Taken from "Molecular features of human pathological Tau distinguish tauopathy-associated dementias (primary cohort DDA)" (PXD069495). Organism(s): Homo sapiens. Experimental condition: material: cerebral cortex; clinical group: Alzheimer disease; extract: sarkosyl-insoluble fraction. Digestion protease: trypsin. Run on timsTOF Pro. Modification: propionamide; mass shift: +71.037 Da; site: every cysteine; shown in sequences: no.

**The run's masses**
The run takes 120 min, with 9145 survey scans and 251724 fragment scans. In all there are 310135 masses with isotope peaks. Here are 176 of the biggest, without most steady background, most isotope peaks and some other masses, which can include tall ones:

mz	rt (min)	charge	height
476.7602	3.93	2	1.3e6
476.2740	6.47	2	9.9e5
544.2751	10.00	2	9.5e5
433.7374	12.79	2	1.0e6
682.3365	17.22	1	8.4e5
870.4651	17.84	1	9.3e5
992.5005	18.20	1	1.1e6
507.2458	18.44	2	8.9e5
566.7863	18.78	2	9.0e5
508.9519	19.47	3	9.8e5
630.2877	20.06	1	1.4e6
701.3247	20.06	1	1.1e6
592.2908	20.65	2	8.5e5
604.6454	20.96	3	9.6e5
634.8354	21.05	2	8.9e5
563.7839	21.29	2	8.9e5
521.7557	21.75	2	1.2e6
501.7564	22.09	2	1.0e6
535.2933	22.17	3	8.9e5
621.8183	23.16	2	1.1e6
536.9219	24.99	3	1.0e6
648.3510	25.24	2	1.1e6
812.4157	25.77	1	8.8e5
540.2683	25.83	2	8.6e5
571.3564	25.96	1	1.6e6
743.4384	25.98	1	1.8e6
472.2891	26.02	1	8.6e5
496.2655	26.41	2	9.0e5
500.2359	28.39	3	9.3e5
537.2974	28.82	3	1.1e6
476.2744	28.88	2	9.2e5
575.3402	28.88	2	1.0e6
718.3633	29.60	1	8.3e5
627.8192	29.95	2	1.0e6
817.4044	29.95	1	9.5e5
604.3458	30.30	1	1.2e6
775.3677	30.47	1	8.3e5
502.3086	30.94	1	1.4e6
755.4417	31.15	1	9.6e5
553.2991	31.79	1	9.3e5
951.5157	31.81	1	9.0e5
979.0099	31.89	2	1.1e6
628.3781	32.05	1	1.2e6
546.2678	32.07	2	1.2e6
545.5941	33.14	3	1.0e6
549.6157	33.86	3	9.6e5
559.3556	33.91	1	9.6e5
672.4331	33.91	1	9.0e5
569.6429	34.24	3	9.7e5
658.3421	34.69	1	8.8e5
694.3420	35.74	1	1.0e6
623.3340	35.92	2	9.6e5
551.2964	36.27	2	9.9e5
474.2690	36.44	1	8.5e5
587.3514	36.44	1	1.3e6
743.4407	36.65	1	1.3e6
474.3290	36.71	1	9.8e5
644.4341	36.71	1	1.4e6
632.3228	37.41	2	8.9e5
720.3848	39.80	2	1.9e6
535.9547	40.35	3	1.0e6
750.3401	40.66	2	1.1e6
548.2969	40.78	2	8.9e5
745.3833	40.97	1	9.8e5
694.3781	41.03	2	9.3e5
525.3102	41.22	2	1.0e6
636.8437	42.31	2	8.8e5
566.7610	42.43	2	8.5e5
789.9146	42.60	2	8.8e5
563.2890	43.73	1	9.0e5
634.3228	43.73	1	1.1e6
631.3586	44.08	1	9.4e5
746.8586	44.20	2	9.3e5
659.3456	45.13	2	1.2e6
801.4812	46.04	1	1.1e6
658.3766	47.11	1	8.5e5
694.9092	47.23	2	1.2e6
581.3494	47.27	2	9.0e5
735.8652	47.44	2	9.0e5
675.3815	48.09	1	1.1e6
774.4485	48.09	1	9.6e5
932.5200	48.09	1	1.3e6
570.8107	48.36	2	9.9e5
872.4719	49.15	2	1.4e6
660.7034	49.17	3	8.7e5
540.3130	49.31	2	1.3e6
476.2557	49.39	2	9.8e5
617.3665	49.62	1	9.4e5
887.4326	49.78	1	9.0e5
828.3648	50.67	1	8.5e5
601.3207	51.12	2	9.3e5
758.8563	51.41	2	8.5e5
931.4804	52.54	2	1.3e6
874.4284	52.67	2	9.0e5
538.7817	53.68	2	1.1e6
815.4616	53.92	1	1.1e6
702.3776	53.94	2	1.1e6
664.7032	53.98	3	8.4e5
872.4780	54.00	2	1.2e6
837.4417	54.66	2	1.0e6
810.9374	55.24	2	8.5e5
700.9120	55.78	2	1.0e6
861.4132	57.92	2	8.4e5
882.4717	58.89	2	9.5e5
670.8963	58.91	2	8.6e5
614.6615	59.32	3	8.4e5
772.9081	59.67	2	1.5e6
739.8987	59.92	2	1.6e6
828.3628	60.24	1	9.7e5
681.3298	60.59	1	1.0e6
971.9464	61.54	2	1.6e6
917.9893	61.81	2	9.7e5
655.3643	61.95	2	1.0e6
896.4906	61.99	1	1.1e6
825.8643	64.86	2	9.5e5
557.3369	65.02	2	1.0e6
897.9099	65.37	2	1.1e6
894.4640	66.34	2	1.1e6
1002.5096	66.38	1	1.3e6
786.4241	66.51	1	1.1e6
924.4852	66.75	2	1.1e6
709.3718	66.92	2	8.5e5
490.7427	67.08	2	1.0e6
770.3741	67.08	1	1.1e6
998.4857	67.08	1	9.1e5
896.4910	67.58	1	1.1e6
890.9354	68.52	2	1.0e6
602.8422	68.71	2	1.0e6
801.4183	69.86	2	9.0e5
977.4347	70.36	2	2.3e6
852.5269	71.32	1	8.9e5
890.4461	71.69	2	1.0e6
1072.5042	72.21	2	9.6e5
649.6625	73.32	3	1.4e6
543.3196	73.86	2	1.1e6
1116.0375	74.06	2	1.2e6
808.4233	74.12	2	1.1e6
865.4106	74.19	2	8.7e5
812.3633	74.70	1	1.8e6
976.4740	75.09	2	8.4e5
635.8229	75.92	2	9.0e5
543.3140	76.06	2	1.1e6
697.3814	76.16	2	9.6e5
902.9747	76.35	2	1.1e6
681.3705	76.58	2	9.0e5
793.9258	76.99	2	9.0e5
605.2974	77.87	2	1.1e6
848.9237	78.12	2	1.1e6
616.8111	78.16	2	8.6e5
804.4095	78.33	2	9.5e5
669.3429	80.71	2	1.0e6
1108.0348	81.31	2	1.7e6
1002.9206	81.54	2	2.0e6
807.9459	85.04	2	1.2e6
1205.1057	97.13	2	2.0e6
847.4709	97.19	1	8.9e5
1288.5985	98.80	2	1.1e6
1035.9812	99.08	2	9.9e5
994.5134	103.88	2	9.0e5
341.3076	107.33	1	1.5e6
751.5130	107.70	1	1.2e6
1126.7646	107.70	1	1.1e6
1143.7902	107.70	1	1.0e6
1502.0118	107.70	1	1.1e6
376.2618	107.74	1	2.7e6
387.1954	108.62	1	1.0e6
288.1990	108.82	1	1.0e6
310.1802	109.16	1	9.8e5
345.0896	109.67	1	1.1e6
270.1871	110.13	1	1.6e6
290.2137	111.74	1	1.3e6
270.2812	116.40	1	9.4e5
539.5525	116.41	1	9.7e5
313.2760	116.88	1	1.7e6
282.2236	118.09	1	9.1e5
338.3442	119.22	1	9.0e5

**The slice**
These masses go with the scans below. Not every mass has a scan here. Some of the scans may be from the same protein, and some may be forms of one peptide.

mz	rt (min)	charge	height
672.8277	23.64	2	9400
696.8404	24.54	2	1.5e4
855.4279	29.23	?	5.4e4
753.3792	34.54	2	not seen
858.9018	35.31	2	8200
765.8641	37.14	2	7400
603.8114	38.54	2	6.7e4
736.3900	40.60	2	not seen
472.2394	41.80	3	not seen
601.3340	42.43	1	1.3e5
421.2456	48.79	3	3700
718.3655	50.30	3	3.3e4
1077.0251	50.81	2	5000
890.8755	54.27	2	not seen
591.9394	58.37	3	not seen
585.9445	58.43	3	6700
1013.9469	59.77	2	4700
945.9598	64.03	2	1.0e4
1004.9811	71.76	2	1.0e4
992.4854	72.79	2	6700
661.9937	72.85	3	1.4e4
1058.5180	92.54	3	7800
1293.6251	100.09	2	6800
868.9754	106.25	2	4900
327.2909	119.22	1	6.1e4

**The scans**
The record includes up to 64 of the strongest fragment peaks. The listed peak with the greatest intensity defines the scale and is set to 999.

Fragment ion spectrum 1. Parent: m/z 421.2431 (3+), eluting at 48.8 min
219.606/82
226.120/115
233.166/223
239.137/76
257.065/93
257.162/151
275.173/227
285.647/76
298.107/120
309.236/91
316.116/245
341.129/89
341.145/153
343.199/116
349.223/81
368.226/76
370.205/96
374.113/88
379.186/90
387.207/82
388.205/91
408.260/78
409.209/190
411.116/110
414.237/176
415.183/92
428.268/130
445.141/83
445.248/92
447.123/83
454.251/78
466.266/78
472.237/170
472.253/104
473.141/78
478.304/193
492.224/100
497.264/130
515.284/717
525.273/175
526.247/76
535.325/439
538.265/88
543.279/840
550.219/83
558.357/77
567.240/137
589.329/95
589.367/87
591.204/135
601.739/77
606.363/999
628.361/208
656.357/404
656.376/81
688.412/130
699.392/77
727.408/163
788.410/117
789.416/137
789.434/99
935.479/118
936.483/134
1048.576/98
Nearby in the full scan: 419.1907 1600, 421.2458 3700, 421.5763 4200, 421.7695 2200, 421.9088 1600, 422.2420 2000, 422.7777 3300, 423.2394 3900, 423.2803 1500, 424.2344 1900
Peaks accounted for:
mz,ion
275.173,y2
535.325,y4
606.363,y5
343.199,b3
472.237,b4
543.279,b5
656.357,b6
727.408,b7
257.162,y2-H2O
589.329,y5-NH3
525.273,b5-H2O
526.247,b5-NH3
515.284,a5
298.107,internal DEA-H2O
316.116,internal DEA
415.183,internal VDEA
Proposed peptide: KVDEAIALFQK - very strong, 99%

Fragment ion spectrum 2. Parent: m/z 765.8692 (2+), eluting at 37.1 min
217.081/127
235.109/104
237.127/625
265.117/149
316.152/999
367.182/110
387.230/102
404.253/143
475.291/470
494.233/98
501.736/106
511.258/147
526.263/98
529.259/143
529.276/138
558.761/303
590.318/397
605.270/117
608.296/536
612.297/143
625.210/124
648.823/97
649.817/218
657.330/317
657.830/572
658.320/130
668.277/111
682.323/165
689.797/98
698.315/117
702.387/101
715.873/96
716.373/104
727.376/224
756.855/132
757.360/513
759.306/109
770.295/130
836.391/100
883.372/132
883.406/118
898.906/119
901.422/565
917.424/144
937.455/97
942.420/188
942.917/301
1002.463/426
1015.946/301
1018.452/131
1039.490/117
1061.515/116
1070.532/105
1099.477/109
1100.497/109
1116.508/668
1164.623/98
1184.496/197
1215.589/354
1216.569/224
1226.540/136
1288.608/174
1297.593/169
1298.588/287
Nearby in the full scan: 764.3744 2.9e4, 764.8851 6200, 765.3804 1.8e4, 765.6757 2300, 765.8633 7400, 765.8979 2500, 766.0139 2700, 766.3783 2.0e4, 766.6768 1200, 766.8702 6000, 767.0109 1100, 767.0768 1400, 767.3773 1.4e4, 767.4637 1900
Peaks accounted for:
mz,ion
404.253,y4
475.291,y5
590.318,y6
727.376,y7
901.422,y8
1002.463,y9
501.736,y9(2+)
1116.508,y10
558.761,y10(2+)
1215.589,y11
608.296,y11(2+)
657.830,y12(2+)
217.081,b2
316.152,b3
529.259,b5
1184.496,b11
1297.593,b12
387.230,y4-NH3
883.406,y8-H2O
1099.477,y10-NH3
648.823,y12-H2O(2+)
511.258,b5-H2O
612.297,b6-H2O
756.855,p-H2O(2+)
757.360,p-NH3(2+)
Proposed peptide: TDVVNTCHDAGISK - very strong, 99%

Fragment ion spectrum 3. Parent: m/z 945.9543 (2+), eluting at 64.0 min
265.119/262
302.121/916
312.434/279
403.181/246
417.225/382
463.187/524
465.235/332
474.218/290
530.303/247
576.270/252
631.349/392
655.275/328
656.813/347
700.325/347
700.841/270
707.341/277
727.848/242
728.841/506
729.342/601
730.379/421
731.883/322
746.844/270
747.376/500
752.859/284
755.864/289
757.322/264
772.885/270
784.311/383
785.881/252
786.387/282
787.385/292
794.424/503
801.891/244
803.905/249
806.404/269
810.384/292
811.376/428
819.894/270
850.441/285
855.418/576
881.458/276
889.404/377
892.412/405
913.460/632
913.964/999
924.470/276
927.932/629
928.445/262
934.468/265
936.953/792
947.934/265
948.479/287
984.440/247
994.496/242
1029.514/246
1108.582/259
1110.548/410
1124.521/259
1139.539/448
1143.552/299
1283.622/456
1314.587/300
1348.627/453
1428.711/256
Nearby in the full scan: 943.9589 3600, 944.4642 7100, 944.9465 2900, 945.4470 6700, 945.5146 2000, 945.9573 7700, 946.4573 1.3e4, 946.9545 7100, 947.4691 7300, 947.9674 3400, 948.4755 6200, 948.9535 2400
Peaks accounted for:
mz,ion
417.225,y3
530.303,y4
631.349,y5
794.424,y6
1139.539,y9
265.119,b2
465.235,b4
936.953,p-H2O(2+)
Proposed peptide: TYSILCSEEYTIQNR - strong, 90%

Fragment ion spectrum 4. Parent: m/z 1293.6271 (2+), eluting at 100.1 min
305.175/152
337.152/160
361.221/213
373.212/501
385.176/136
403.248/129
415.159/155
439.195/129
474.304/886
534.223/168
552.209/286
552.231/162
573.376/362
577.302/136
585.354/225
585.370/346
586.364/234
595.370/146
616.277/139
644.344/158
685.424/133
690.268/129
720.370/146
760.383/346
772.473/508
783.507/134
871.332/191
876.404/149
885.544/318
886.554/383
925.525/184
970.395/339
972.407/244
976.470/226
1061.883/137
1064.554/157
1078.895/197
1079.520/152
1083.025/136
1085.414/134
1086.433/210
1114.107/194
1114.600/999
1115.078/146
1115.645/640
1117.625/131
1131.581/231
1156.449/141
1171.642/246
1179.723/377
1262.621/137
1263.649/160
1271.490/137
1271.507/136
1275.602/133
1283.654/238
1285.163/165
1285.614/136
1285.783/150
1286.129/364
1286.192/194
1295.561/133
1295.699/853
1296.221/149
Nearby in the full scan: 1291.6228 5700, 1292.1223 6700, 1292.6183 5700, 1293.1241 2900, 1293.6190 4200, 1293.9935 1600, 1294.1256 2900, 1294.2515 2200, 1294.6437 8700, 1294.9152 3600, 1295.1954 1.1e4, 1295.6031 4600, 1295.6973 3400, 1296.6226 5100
Peaks accounted for:
mz,ion
361.221,y3
474.304,y4
573.376,y5
772.473,y7
885.544,y8
1115.645,y10
552.209,b4
871.332,b7
970.395,b8
1085.414,b9
1156.449,b10
1271.490,b11
Proposed peptide: CYVDMSTVDADTVTELAQVIVSR - very strong, 99%

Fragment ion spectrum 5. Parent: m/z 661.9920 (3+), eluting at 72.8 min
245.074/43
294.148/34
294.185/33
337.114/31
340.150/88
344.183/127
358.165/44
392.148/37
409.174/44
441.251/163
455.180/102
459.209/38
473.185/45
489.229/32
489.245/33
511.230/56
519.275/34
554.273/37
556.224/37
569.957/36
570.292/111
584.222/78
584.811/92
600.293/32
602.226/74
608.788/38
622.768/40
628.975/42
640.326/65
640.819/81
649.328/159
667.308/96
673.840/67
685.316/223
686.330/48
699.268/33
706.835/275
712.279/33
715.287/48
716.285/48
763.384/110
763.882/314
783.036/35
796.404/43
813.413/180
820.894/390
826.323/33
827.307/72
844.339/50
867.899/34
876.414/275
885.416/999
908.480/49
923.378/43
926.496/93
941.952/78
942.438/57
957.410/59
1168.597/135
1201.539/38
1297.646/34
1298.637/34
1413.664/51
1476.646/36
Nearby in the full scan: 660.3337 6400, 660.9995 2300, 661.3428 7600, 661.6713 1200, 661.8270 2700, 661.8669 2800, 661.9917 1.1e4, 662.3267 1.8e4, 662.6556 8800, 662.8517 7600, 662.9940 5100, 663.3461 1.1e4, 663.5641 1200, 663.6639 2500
Peaks accounted for:
mz,ion
294.185,y2
441.251,y3
570.292,y4
685.316,y5
813.413,y6
926.496,y7
1168.597,y9
584.811,y9(2+)
1297.646,y10
649.328,y10(2+)
706.835,y11(2+)
763.384,y12(2+)
820.894,y13(2+)
885.416,y14(2+)
941.952,y15(2+)
344.183,b3
459.209,b4
667.308,y5-H2O
908.480,y7-H2O
519.275,y8-NH3(2+)
640.326,y10-H2O(2+)
640.819,y10-NH3(2+)
876.414,y14-H2O(2+)
554.273,b5-H2O
392.148,internal DEF
473.185,internal EDLD
Proposed peptide: TIEDLDENQLKDEFFK - very strong, 99%

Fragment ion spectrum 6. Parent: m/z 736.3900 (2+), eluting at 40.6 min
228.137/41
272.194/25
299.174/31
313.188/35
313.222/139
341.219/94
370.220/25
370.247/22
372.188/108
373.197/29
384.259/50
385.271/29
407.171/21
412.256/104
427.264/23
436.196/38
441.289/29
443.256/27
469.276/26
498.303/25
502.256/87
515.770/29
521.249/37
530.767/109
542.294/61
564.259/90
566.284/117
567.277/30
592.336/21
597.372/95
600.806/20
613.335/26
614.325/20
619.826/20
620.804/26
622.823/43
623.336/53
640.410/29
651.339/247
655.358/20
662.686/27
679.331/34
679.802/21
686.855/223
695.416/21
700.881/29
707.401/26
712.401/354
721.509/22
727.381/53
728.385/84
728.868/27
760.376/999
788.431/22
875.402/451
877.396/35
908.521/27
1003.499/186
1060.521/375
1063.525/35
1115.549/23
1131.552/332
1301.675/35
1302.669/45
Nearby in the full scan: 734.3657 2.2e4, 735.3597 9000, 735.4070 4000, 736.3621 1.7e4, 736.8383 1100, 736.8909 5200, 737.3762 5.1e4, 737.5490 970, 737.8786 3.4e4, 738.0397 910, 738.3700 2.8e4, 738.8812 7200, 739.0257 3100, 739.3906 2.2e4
Peaks accounted for: none
Proposed peptide: no peptide assigned

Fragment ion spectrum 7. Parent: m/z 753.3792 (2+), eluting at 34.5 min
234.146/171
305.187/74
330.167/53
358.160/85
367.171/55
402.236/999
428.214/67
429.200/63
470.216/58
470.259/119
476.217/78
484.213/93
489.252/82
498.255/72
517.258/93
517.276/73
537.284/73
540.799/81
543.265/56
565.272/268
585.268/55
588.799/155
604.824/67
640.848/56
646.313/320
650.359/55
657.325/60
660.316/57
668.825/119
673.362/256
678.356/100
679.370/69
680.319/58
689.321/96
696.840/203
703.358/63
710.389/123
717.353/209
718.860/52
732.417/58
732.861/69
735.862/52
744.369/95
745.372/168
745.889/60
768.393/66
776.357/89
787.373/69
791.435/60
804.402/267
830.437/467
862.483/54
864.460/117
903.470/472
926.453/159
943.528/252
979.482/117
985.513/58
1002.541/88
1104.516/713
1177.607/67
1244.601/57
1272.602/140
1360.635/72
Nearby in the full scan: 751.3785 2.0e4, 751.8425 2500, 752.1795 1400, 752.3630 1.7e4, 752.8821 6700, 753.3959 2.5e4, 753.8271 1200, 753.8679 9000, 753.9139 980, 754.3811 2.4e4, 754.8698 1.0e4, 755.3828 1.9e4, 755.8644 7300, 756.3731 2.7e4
Peaks accounted for:
mz,ion
234.146,y2
305.187,y3
402.236,y4
517.258,y5
673.362,y6
804.402,y7
903.470,y8
1002.541,y9
588.799,y10(2+)
646.313,y11(2+)
696.840,y12(2+)
330.167,b3
1104.516,b9
1272.602,b11
680.319,b12(2+)
787.373,y7-NH3
985.513,y9-NH3
585.268,b5-H2O
744.369,p-H2O(2+)
Proposed peptide: LTDCVVMRDPASK - very strong, 99%

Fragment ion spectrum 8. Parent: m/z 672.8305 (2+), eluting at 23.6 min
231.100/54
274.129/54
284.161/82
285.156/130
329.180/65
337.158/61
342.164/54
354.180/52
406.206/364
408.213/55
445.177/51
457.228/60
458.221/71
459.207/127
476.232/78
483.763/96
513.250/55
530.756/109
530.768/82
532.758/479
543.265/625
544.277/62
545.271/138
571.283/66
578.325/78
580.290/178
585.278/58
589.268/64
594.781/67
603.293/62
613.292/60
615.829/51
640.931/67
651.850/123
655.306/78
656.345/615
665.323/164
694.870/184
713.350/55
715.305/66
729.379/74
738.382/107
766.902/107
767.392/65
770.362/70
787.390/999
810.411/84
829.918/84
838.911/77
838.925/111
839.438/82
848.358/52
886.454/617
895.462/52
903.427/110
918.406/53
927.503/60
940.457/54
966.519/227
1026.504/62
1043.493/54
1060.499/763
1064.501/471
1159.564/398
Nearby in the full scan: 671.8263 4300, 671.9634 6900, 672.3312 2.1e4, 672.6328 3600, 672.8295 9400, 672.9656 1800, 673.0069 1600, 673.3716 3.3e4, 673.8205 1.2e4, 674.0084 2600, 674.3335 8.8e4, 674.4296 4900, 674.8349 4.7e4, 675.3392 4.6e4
Peaks accounted for:
mz,ion
406.206,y4
543.265,y5
656.345,y6
787.390,y7
886.454,y8
1060.499,y9
530.756,y9(2+)
1159.564,y10
580.290,y10(2+)
285.156,b3
459.207,b4
1026.504,b9
770.362,y7-NH3
1043.493,y9-NH3
571.283,y10-H2O(2+)
Proposed peptide: GQVCVMIHSGSR - very strong, 99%

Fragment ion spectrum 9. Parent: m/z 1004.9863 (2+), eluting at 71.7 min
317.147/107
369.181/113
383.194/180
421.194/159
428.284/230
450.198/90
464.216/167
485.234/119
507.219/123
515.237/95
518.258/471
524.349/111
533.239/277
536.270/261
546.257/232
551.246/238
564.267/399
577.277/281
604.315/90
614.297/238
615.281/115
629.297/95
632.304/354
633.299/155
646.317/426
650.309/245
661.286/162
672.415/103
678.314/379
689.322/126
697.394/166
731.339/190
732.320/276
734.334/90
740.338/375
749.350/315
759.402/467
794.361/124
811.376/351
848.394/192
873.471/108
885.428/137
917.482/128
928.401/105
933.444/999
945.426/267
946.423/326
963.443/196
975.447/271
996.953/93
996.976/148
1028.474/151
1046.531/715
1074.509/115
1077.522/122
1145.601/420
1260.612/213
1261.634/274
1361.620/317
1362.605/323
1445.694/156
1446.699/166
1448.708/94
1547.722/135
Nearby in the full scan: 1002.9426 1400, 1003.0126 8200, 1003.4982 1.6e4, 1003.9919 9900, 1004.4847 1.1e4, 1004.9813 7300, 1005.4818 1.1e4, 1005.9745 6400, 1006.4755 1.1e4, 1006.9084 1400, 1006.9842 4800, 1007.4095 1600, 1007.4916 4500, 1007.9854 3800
Peaks accounted for:
mz,ion
518.258,y4
646.317,y5
759.402,y6
933.444,y7
1046.531,y8
1145.601,y9
564.267,b5
678.314,b6
749.350,b7
963.443,b9
383.194,b4-H2O
546.257,b5-H2O
661.286,b6-NH3
731.339,b7-H2O
732.320,b7-NH3
945.426,b9-H2O
946.423,b9-NH3
536.270,a5
Proposed peptide: ELTGYNADVICLQEVDR - very strong, 99%

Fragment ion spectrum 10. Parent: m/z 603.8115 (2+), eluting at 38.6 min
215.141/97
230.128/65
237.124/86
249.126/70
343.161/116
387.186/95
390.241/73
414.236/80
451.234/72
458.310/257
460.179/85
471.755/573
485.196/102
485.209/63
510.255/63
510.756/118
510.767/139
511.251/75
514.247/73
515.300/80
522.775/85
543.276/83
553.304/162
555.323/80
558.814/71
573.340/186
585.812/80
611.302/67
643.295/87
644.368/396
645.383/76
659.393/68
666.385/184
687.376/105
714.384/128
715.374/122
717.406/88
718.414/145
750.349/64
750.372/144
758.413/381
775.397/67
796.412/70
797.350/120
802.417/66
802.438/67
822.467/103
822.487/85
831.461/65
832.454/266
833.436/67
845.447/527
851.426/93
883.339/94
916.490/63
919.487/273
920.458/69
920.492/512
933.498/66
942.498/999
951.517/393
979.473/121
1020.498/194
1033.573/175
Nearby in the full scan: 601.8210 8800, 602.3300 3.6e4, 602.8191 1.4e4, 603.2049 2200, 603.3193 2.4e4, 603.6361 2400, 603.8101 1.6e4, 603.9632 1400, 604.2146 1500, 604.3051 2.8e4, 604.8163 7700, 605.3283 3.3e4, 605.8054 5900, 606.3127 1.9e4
Peaks accounted for:
mz,ion
458.310,y4
573.340,y5
644.368,y6
758.413,y7
845.447,y8
942.498,y9
471.755,y9(2+)
555.323,y5-H2O
237.124,a2
485.196,internal PSNAD
Proposed peptide: YTPSNADIGLR - very strong, 99%

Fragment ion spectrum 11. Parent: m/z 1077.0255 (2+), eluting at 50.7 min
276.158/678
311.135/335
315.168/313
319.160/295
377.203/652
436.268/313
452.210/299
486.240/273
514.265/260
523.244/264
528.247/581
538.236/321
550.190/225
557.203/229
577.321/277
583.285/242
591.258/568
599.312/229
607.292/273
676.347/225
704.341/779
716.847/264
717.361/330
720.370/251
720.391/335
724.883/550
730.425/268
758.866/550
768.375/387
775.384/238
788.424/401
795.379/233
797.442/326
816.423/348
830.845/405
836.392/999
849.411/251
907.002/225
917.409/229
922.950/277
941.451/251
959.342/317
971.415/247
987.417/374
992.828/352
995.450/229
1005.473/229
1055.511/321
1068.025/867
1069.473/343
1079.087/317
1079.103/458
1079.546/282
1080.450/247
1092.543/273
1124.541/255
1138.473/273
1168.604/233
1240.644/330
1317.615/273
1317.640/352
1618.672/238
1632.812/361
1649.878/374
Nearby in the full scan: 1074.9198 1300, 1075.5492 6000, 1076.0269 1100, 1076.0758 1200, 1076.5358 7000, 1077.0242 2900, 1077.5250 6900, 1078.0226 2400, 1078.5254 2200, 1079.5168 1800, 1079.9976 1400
Peaks accounted for:
mz,ion
276.158,y2
377.203,y3
720.370,y6
849.411,y7
1092.543,y9
1317.640,y11
816.423,y14(2+)
836.392,b7
591.258,b5-H2O
704.341,b6-H2O
758.866,b13-H2O(2+)
995.450,b17-NH3(2+)
1068.025,p-H2O(2+)
Proposed peptide: ACYLSINPQKDETLETEK - strong, 90%

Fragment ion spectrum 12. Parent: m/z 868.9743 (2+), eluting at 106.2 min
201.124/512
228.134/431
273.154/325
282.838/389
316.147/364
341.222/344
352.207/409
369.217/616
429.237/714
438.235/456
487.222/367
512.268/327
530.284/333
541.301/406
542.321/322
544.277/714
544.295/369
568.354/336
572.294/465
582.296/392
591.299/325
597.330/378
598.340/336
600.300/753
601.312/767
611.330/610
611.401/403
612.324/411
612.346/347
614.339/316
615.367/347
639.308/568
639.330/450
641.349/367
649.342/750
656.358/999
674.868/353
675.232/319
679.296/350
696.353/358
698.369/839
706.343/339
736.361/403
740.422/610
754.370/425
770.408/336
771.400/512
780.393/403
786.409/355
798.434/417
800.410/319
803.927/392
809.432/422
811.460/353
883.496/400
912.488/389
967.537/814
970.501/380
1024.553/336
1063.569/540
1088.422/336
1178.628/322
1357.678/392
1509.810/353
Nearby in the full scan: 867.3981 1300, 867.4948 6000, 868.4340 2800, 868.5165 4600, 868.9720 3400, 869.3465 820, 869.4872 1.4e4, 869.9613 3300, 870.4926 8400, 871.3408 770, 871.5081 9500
Peaks accounted for:
mz,ion
611.330,y5
967.537,y8
1024.553,y9
641.349,y11(2+)
770.408,b6
883.496,b7
970.501,b8
803.927,y13-NH3(2+)
696.353,b5-NH3
Proposed peptide: LWREQGLSRHQ(+0.98)LGR - weak, 45%; alternatively LWREQGLSRHQLGR picked at isotope +1 - very weak, 5%
Deamidation and a 13C precursor both add about 1 Da.

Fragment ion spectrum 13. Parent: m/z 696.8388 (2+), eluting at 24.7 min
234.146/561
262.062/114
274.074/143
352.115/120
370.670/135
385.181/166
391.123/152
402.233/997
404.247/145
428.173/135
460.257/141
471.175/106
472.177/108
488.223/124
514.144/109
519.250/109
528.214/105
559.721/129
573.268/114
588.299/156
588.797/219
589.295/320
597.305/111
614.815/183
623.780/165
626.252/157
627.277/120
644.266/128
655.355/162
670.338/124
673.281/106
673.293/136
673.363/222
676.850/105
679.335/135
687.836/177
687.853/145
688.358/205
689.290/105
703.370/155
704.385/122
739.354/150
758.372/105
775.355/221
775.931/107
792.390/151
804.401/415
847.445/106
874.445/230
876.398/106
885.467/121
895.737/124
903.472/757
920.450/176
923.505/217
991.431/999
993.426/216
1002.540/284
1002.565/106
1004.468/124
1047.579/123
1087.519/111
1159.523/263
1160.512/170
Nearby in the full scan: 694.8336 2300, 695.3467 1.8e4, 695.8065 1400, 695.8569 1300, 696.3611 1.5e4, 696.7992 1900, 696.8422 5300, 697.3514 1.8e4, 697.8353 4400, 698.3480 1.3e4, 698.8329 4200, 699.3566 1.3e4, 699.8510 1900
Against scan 7, this peptide measures about 113.08 Da lighter. The peaks in common include that scan's y2, y4, y6, y7, y8, y9 and y10(2+). Moved by the same mass, divided by the ion's charge: scan 7's b9 to 991.431 (b8 here), b11 to 1159.523 (b10 here), b12(2+) to 623.780 (b11(2+) here).
Peaks accounted for:
mz,ion
234.146,y2
402.233,y4
673.363,y6
804.401,y7
903.472,y8
1002.540,y9
588.797,y10(2+)
391.123,b3
876.398,b7
991.431,b8
1159.523,b10
623.780,b11(2+)
655.355,y6-H2O
885.467,y8-H2O
Proposed peptide: TDCVVMRDPASK - very strong, 99%

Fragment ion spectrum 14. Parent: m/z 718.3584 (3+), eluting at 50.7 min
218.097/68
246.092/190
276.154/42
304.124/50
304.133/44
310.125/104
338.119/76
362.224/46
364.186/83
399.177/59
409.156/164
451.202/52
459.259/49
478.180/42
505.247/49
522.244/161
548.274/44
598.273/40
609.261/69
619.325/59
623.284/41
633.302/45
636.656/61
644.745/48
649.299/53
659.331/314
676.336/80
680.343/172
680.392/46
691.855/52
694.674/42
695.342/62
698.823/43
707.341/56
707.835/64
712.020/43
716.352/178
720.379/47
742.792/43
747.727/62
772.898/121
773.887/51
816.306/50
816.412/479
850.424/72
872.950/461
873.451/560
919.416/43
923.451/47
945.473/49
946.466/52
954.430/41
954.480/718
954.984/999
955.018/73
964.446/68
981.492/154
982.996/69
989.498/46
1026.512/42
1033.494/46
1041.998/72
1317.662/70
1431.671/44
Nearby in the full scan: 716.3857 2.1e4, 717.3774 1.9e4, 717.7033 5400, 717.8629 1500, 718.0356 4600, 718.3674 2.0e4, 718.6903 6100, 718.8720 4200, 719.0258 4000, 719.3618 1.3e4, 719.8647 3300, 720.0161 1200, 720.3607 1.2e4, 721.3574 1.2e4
Same neutral mass as scan 11, in a different charge state and at about the same time. Shared peaks include that scan's y2, y6, y11 and y14(2+).
Peaks accounted for:
mz,ion
276.154,y2
619.325,y5
720.379,y6
964.446,y8
1317.662,y11
659.331,y11(2+)
1431.671,y12
716.352,y12(2+)
772.898,y13(2+)
816.412,y14(2+)
872.950,y15(2+)
954.480,y16(2+)
636.656,y16(3+)
694.674,y17(3+)
246.092,b2
409.156,b3
522.244,b4
609.261,b5
707.341,y12-H2O(2+)
707.835,y12-NH3(2+)
945.473,y16-H2O(2+)
218.097,a2
310.125,internal CY-CO
338.119,internal CY
364.186,internal YLS
451.202,internal CYL
873.451,y15(2+) 13C
954.984,y16(2+) 13C
Proposed peptide: ACYLSINPQKDETLETEK - very strong, 99%

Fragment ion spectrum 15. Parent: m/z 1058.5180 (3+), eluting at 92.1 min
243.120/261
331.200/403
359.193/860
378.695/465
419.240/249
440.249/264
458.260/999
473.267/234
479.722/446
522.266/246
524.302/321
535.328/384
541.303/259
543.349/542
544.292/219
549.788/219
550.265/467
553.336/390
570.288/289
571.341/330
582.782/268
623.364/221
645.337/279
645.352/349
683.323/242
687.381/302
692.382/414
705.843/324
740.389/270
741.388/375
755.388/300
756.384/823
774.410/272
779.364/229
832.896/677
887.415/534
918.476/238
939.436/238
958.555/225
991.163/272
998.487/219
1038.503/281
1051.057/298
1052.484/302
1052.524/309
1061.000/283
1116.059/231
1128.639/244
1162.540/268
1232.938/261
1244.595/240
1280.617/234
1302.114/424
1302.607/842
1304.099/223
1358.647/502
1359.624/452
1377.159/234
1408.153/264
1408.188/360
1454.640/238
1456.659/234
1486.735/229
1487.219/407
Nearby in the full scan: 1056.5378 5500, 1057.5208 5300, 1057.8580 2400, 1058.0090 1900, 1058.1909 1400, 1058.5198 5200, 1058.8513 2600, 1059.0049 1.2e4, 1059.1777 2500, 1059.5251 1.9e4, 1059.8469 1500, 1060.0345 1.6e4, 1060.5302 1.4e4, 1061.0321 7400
Peaks accounted for:
mz,ion
522.266,y4
756.384,y6
378.695,y6(2+)
887.415,y7
1162.540,y10
1454.640,y12
832.896,y14(2+)
1244.595,y23(2+)
1302.114,y24(2+)
1358.647,y25(2+)
1408.188,y26(2+)
359.193,b4
458.260,b5
571.341,b6
705.843,b15(2+)
755.388,b16(2+)
692.382,y6-CH4SO
440.249,b5-H2O
553.336,b6-H2O
331.200,a4
543.349,a6
1052.524,p-H2O(3+)
1302.607,y24(2+) 13C
Proposed peptide: TTGVVLDSGDGVTHAVPIYEGFAMPHSIM(+15.99)R - strong, 90%

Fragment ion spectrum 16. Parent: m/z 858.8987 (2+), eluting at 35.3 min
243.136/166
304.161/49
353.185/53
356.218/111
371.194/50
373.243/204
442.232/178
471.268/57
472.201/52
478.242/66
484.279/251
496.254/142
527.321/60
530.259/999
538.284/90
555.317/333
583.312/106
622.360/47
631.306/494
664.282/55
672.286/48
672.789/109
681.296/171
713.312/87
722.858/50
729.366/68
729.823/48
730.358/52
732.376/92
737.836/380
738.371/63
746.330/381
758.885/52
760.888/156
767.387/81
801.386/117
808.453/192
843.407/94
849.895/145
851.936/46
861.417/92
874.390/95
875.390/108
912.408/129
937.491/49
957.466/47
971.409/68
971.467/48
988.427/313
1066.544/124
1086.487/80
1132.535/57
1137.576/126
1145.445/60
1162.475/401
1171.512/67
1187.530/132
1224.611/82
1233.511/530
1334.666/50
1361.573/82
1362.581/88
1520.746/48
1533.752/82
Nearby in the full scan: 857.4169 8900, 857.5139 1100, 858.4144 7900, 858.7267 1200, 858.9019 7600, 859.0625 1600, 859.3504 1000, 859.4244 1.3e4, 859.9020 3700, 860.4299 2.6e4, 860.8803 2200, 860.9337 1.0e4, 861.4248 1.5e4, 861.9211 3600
Peaks accounted for:
mz,ion
304.161,y2
530.259,y4
631.306,y5
746.330,y6
874.390,y7
988.427,y8
1162.475,y9
1233.511,y10
1361.573,y11
681.296,y11(2+)
737.836,y12(2+)
243.136,b2
356.218,b3
484.279,b4
555.317,b5
729.366,b6
843.407,b7
971.467,b8
1086.487,b9
1187.530,b10
971.409,y8-NH3
1145.445,y9-NH3
672.286,y11-H2O(2+)
672.789,y11-NH3(2+)
538.284,b5-NH3
527.321,a5
849.895,p-H2O(2+)
353.185,internal ELQ-H2O
371.194,internal ELQ
442.232,internal ELQA
1362.581,y11 13C
Proposed peptide: IELQACNQDTPEER - very strong, 99%

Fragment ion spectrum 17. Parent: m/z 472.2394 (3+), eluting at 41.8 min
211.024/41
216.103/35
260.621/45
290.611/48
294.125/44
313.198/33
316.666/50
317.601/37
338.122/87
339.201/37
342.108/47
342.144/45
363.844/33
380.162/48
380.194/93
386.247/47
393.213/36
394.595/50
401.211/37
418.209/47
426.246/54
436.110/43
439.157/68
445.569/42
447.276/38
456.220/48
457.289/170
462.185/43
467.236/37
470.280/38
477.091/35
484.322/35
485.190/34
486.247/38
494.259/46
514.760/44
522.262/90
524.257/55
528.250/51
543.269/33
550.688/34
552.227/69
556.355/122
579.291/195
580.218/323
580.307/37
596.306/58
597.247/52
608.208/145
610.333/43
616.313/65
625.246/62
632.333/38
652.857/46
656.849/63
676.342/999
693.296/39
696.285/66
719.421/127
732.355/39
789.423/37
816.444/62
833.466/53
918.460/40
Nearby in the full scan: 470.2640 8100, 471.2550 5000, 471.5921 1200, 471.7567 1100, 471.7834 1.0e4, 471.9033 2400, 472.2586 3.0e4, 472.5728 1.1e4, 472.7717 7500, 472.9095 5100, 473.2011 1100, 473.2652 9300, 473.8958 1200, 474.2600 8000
Peaks accounted for:
mz,ion
457.289,y4
556.355,y5
719.421,y6
833.466,y7
338.122,b2
485.190,b3
696.285,b5
816.444,y7-NH3
Proposed peptide: YCFPNYVGRPK - very strong, 99%

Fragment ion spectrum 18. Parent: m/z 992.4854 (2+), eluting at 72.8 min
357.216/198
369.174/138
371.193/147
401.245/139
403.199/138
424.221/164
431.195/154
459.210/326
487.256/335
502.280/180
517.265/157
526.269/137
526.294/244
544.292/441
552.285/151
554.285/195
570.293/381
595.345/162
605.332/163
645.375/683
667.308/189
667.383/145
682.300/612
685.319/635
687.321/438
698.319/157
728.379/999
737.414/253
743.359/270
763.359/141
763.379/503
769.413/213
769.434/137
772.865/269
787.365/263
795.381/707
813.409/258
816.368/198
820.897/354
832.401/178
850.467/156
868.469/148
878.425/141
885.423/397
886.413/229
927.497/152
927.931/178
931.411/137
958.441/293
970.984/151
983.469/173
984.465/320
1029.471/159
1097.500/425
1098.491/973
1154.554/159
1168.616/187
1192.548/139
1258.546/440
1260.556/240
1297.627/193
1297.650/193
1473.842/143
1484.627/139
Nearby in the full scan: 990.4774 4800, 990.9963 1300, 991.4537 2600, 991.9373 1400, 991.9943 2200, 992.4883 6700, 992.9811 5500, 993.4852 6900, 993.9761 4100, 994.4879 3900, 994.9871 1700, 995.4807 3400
The same neutral mass as scan 5, in a different charge state and at about the same time. The peaks in common include that scan's y4, y5, y6, y9, y10, y12(2+), y13(2+) and y14(2+).
Peaks accounted for:
mz,ion
570.293,y4
685.319,y5
813.409,y6
1168.616,y9
1297.650,y10
763.379,y12(2+)
820.897,y13(2+)
885.423,y14(2+)
459.210,b4
687.321,b6
816.368,b7
424.221,y3-NH3
552.285,y4-H2O
667.308,y5-H2O
698.319,y11-NH3(2+)
554.285,b5-H2O
763.359,b13-H2O(2+)
983.469,p-H2O(2+)
357.216,internal LKD
Proposed peptide: TIEDLDENQLKDEFFK - very strong, 99%

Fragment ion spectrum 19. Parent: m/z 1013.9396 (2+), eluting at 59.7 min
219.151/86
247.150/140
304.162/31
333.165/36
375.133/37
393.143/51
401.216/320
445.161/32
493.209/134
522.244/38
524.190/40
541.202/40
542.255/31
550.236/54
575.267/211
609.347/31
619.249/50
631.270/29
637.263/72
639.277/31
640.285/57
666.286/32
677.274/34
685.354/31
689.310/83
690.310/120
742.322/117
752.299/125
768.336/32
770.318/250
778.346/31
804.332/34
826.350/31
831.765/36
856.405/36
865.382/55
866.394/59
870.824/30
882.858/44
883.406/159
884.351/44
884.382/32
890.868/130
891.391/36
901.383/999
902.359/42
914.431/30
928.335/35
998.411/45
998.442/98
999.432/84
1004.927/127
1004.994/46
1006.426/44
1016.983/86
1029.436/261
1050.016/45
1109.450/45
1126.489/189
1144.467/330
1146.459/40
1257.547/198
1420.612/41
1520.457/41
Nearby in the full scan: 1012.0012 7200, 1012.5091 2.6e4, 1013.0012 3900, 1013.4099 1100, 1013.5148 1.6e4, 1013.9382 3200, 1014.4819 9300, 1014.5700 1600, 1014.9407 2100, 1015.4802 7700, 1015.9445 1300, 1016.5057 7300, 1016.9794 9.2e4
Peaks accounted for:
mz,ion
304.162,y2
401.216,y3
575.267,y4
689.310,y5
804.332,y6
901.383,y7
1029.436,y8
1144.467,y9
1257.547,y10
1420.612,y11
890.868,y15(2+)
493.209,b4
550.236,b5
770.318,b7
883.406,b8
998.442,b9
1126.489,b10
884.351,y7-NH3
752.299,b7-H2O
865.382,b8-H2O
1109.450,b10-NH3
219.151,a2
742.322,a7
1004.927,p-H2O(2+)
393.143,internal DGGY
Proposed peptide: FVMDGGYLDQPDNCPER - very strong, 99%

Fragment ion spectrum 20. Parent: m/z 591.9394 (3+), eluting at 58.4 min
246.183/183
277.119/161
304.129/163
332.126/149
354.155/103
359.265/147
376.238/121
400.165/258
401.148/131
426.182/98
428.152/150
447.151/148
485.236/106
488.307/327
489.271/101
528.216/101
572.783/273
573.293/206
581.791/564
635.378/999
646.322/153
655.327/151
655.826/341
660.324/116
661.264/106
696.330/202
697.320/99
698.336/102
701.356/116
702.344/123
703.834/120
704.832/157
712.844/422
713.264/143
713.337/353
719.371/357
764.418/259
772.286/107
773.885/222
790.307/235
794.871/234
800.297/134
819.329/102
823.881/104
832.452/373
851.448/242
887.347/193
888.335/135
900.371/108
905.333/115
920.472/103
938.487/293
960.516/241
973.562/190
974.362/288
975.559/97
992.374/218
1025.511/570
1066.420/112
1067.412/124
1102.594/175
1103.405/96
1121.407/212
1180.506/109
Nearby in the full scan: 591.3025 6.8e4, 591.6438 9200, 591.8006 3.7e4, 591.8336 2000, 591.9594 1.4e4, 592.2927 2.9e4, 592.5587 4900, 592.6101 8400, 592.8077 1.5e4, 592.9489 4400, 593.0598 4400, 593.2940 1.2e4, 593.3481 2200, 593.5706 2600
Peaks accounted for:
mz,ion
246.183,y2
359.265,y3
488.307,y4
635.378,y5
764.418,y6
851.448,y7
938.487,y8
1025.511,y9
581.791,y10(2+)
655.327,y11(2+)
712.844,y12(2+)
920.472,y8-H2O
572.783,y10-H2O(2+)
646.322,y11-H2O(2+)
703.834,y12-H2O(2+)
332.126,b3-H2O
447.151,b4-H2O
905.333,b8-H2O
992.374,b9-H2O
1121.407,b10-H2O
277.119,internal EF
400.165,internal DFH
489.271,internal FEIV
Proposed peptide: EGYDFHSSSEFEIVK - very strong, 99%

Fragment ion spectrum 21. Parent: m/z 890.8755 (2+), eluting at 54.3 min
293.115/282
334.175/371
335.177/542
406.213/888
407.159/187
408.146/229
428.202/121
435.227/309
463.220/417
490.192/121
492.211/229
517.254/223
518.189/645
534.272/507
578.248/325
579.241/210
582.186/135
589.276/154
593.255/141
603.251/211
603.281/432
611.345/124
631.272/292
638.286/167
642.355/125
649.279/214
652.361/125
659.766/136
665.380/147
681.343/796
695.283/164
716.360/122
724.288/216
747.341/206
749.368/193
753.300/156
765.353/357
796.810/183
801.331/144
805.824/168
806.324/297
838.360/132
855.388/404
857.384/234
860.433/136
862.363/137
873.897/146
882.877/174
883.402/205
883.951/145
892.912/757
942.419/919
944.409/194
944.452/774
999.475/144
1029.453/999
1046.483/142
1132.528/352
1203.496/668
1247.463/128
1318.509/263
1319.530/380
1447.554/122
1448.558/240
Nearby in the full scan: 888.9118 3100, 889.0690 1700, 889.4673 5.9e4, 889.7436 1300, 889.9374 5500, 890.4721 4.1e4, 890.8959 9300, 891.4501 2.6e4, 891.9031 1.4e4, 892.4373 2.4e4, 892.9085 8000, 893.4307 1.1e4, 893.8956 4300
Peaks accounted for:
mz,ion
335.177,y3
406.213,y4
534.272,y5
681.343,y6
855.388,y7
428.202,y7(2+)
942.419,y8
1029.453,y9
1203.496,y10
659.766,y11(2+)
1447.554,y12
724.288,y12(2+)
805.824,y13(2+)
862.363,y14(2+)
334.175,b3
463.220,b4
578.248,b5
1247.463,b10
838.360,y7-NH3
593.255,y10-H2O(2+)
796.810,y13-H2O(2+)
435.227,a4
293.115,internal YE
582.186,internal YEDC
806.324,y13(2+) 13C
Proposed peptide: GLYEDCSSCFQAMGK - very strong, 99%

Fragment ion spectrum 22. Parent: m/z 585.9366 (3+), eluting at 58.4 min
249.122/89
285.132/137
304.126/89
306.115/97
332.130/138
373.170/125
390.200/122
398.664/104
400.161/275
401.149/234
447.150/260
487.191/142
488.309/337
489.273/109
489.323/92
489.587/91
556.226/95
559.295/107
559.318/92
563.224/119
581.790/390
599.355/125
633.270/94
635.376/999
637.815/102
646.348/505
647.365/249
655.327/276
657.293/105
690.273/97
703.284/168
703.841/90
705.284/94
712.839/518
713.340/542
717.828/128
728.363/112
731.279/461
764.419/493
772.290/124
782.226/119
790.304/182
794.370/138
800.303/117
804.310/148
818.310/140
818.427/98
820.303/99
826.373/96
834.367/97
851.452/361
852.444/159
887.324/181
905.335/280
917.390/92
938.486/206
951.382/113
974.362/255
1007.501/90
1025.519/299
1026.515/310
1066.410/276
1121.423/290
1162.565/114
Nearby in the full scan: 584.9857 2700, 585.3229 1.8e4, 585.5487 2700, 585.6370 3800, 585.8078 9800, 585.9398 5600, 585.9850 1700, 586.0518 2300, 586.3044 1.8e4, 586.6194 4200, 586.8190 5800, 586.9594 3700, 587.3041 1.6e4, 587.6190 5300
Compared with scan 20, this peptide measures about 18.01 Da lighter. Shared peaks include scan 20's y5, y6, y7, y8, y9, y10(2+), y11(2+) and y12(2+).
Peaks accounted for:
mz,ion
488.309,y4
635.376,y5
764.419,y6
851.452,y7
938.486,y8
1025.519,y9
1162.565,y10
581.790,y10(2+)
655.327,y11(2+)
712.839,y12(2+)
794.370,y13(2+)
332.130,b3
447.150,b4
731.279,b6
818.310,b7
905.335,b8
1121.423,b10
1007.501,y9-H2O
703.841,y12-H2O(2+)
800.303,b7-H2O
887.324,b8-H2O
974.362,b9-H2O
304.126,a3
703.284,a6
390.200,internal FEI
400.161,internal DFH
487.191,internal DFHS
489.273,internal FEIV
563.224,internal YDFH
713.340,y12(2+) 13C
1026.515,y9 13C
Proposed peptide: (-18.01)-EGYDFHSSSEFEIVK - moderate, 70%

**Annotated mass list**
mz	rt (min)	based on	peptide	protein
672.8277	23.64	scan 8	GQVCVMIHSGSR	RTCB
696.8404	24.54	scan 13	TDCVVMRDPASK	HNRNPA2B1
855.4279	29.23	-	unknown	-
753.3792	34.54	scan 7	LTDCVVMRDPASK	HNRNPA2B1
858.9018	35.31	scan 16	IELQACNQDTPEER	INSR
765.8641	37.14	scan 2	TDVVNTCHDAGISK	RTCB
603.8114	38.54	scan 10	YTPSNADIGLR	PDE12
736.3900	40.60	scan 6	unknown	-
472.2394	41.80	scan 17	YCFPNYVGRPK	ACTR1A (or a close relative)
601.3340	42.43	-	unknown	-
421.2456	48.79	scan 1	KVDEAIALFQK	VARS1
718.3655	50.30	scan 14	ACYLSINPQKDETLETEK	ACTR1A
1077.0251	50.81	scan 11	ACYLSINPQKDETLETEK	ACTR1A
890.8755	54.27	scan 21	GLYEDCSSCFQAMGK	GLYR1
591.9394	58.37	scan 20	EGYDFHSSSEFEIVK	ACTR1A
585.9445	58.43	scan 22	(-18.01)-EGYDFHSSSEFEIVK (uncertain)	ACTR1A, if the peptide is right
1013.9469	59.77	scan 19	FVMDGGYLDQPDNCPER	INSR
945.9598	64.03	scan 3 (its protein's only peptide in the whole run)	TYSILCSEEYTIQNR	STAG1 (rests on one peptide)
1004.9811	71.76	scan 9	ELTGYNADVICLQEVDR	PDE12
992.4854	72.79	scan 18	TIEDLDENQLKDEFFK	ARMT1
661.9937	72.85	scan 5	TIEDLDENQLKDEFFK	ARMT1
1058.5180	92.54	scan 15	TTGVVLDSGDGVTHAVPIYEGFAMPHSIM(+15.99)R	ACTR1A (or a close relative)
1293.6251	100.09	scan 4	CYVDMSTVDADTVTELAQVIVSR	GLYR1
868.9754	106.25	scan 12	LWREQGLSRHQ(+0.98)LGR (only a guess)	VARS1, if the peptide is right
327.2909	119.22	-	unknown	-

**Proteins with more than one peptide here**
- Scans 2 and 8: 2 peptides of RNA-splicing ligase RtcB homolog (RTCB, Q9Y3I0). These scans cover residues 252-263 and 479-492 of its 505 residues.
- Scans 4 and 21: 2 peptides of Cytokine-like nuclear factor N-PAC (GLYR1, Q49A26). These scans cover residues 356-378 and 408-422 of its 553 residues.
- Scans 7 and 13: 2 peptides of Heterogeneous nuclear ribonucleoproteins A2/B1 (HNRNPA2B1, P22626). These scans cover residues 47-59 of its 353 residues.
- Scans 9 and 10: 2 peptides of 2',5'-phosphodiesterase 12 (PDE12, Q6L8Q7). These scans cover residues 235-245 and 338-354 of its 609 residues.
- Scans 11, 14, 15, 17 and 20: 4 peptides of Alpha-centractin (ACTR1A, P61163). These scans cover residues 33-43, 153-182, 201-215 and 221-238 of its 376 residues. 2 of the peptides could also come from a close relative. Scan 22 may belong here too.
- Scans 16 and 19: 2 peptides of Insulin receptor (INSR, P06213). These scans cover residues 820-833 and 1248-1264 of its 1382 residues.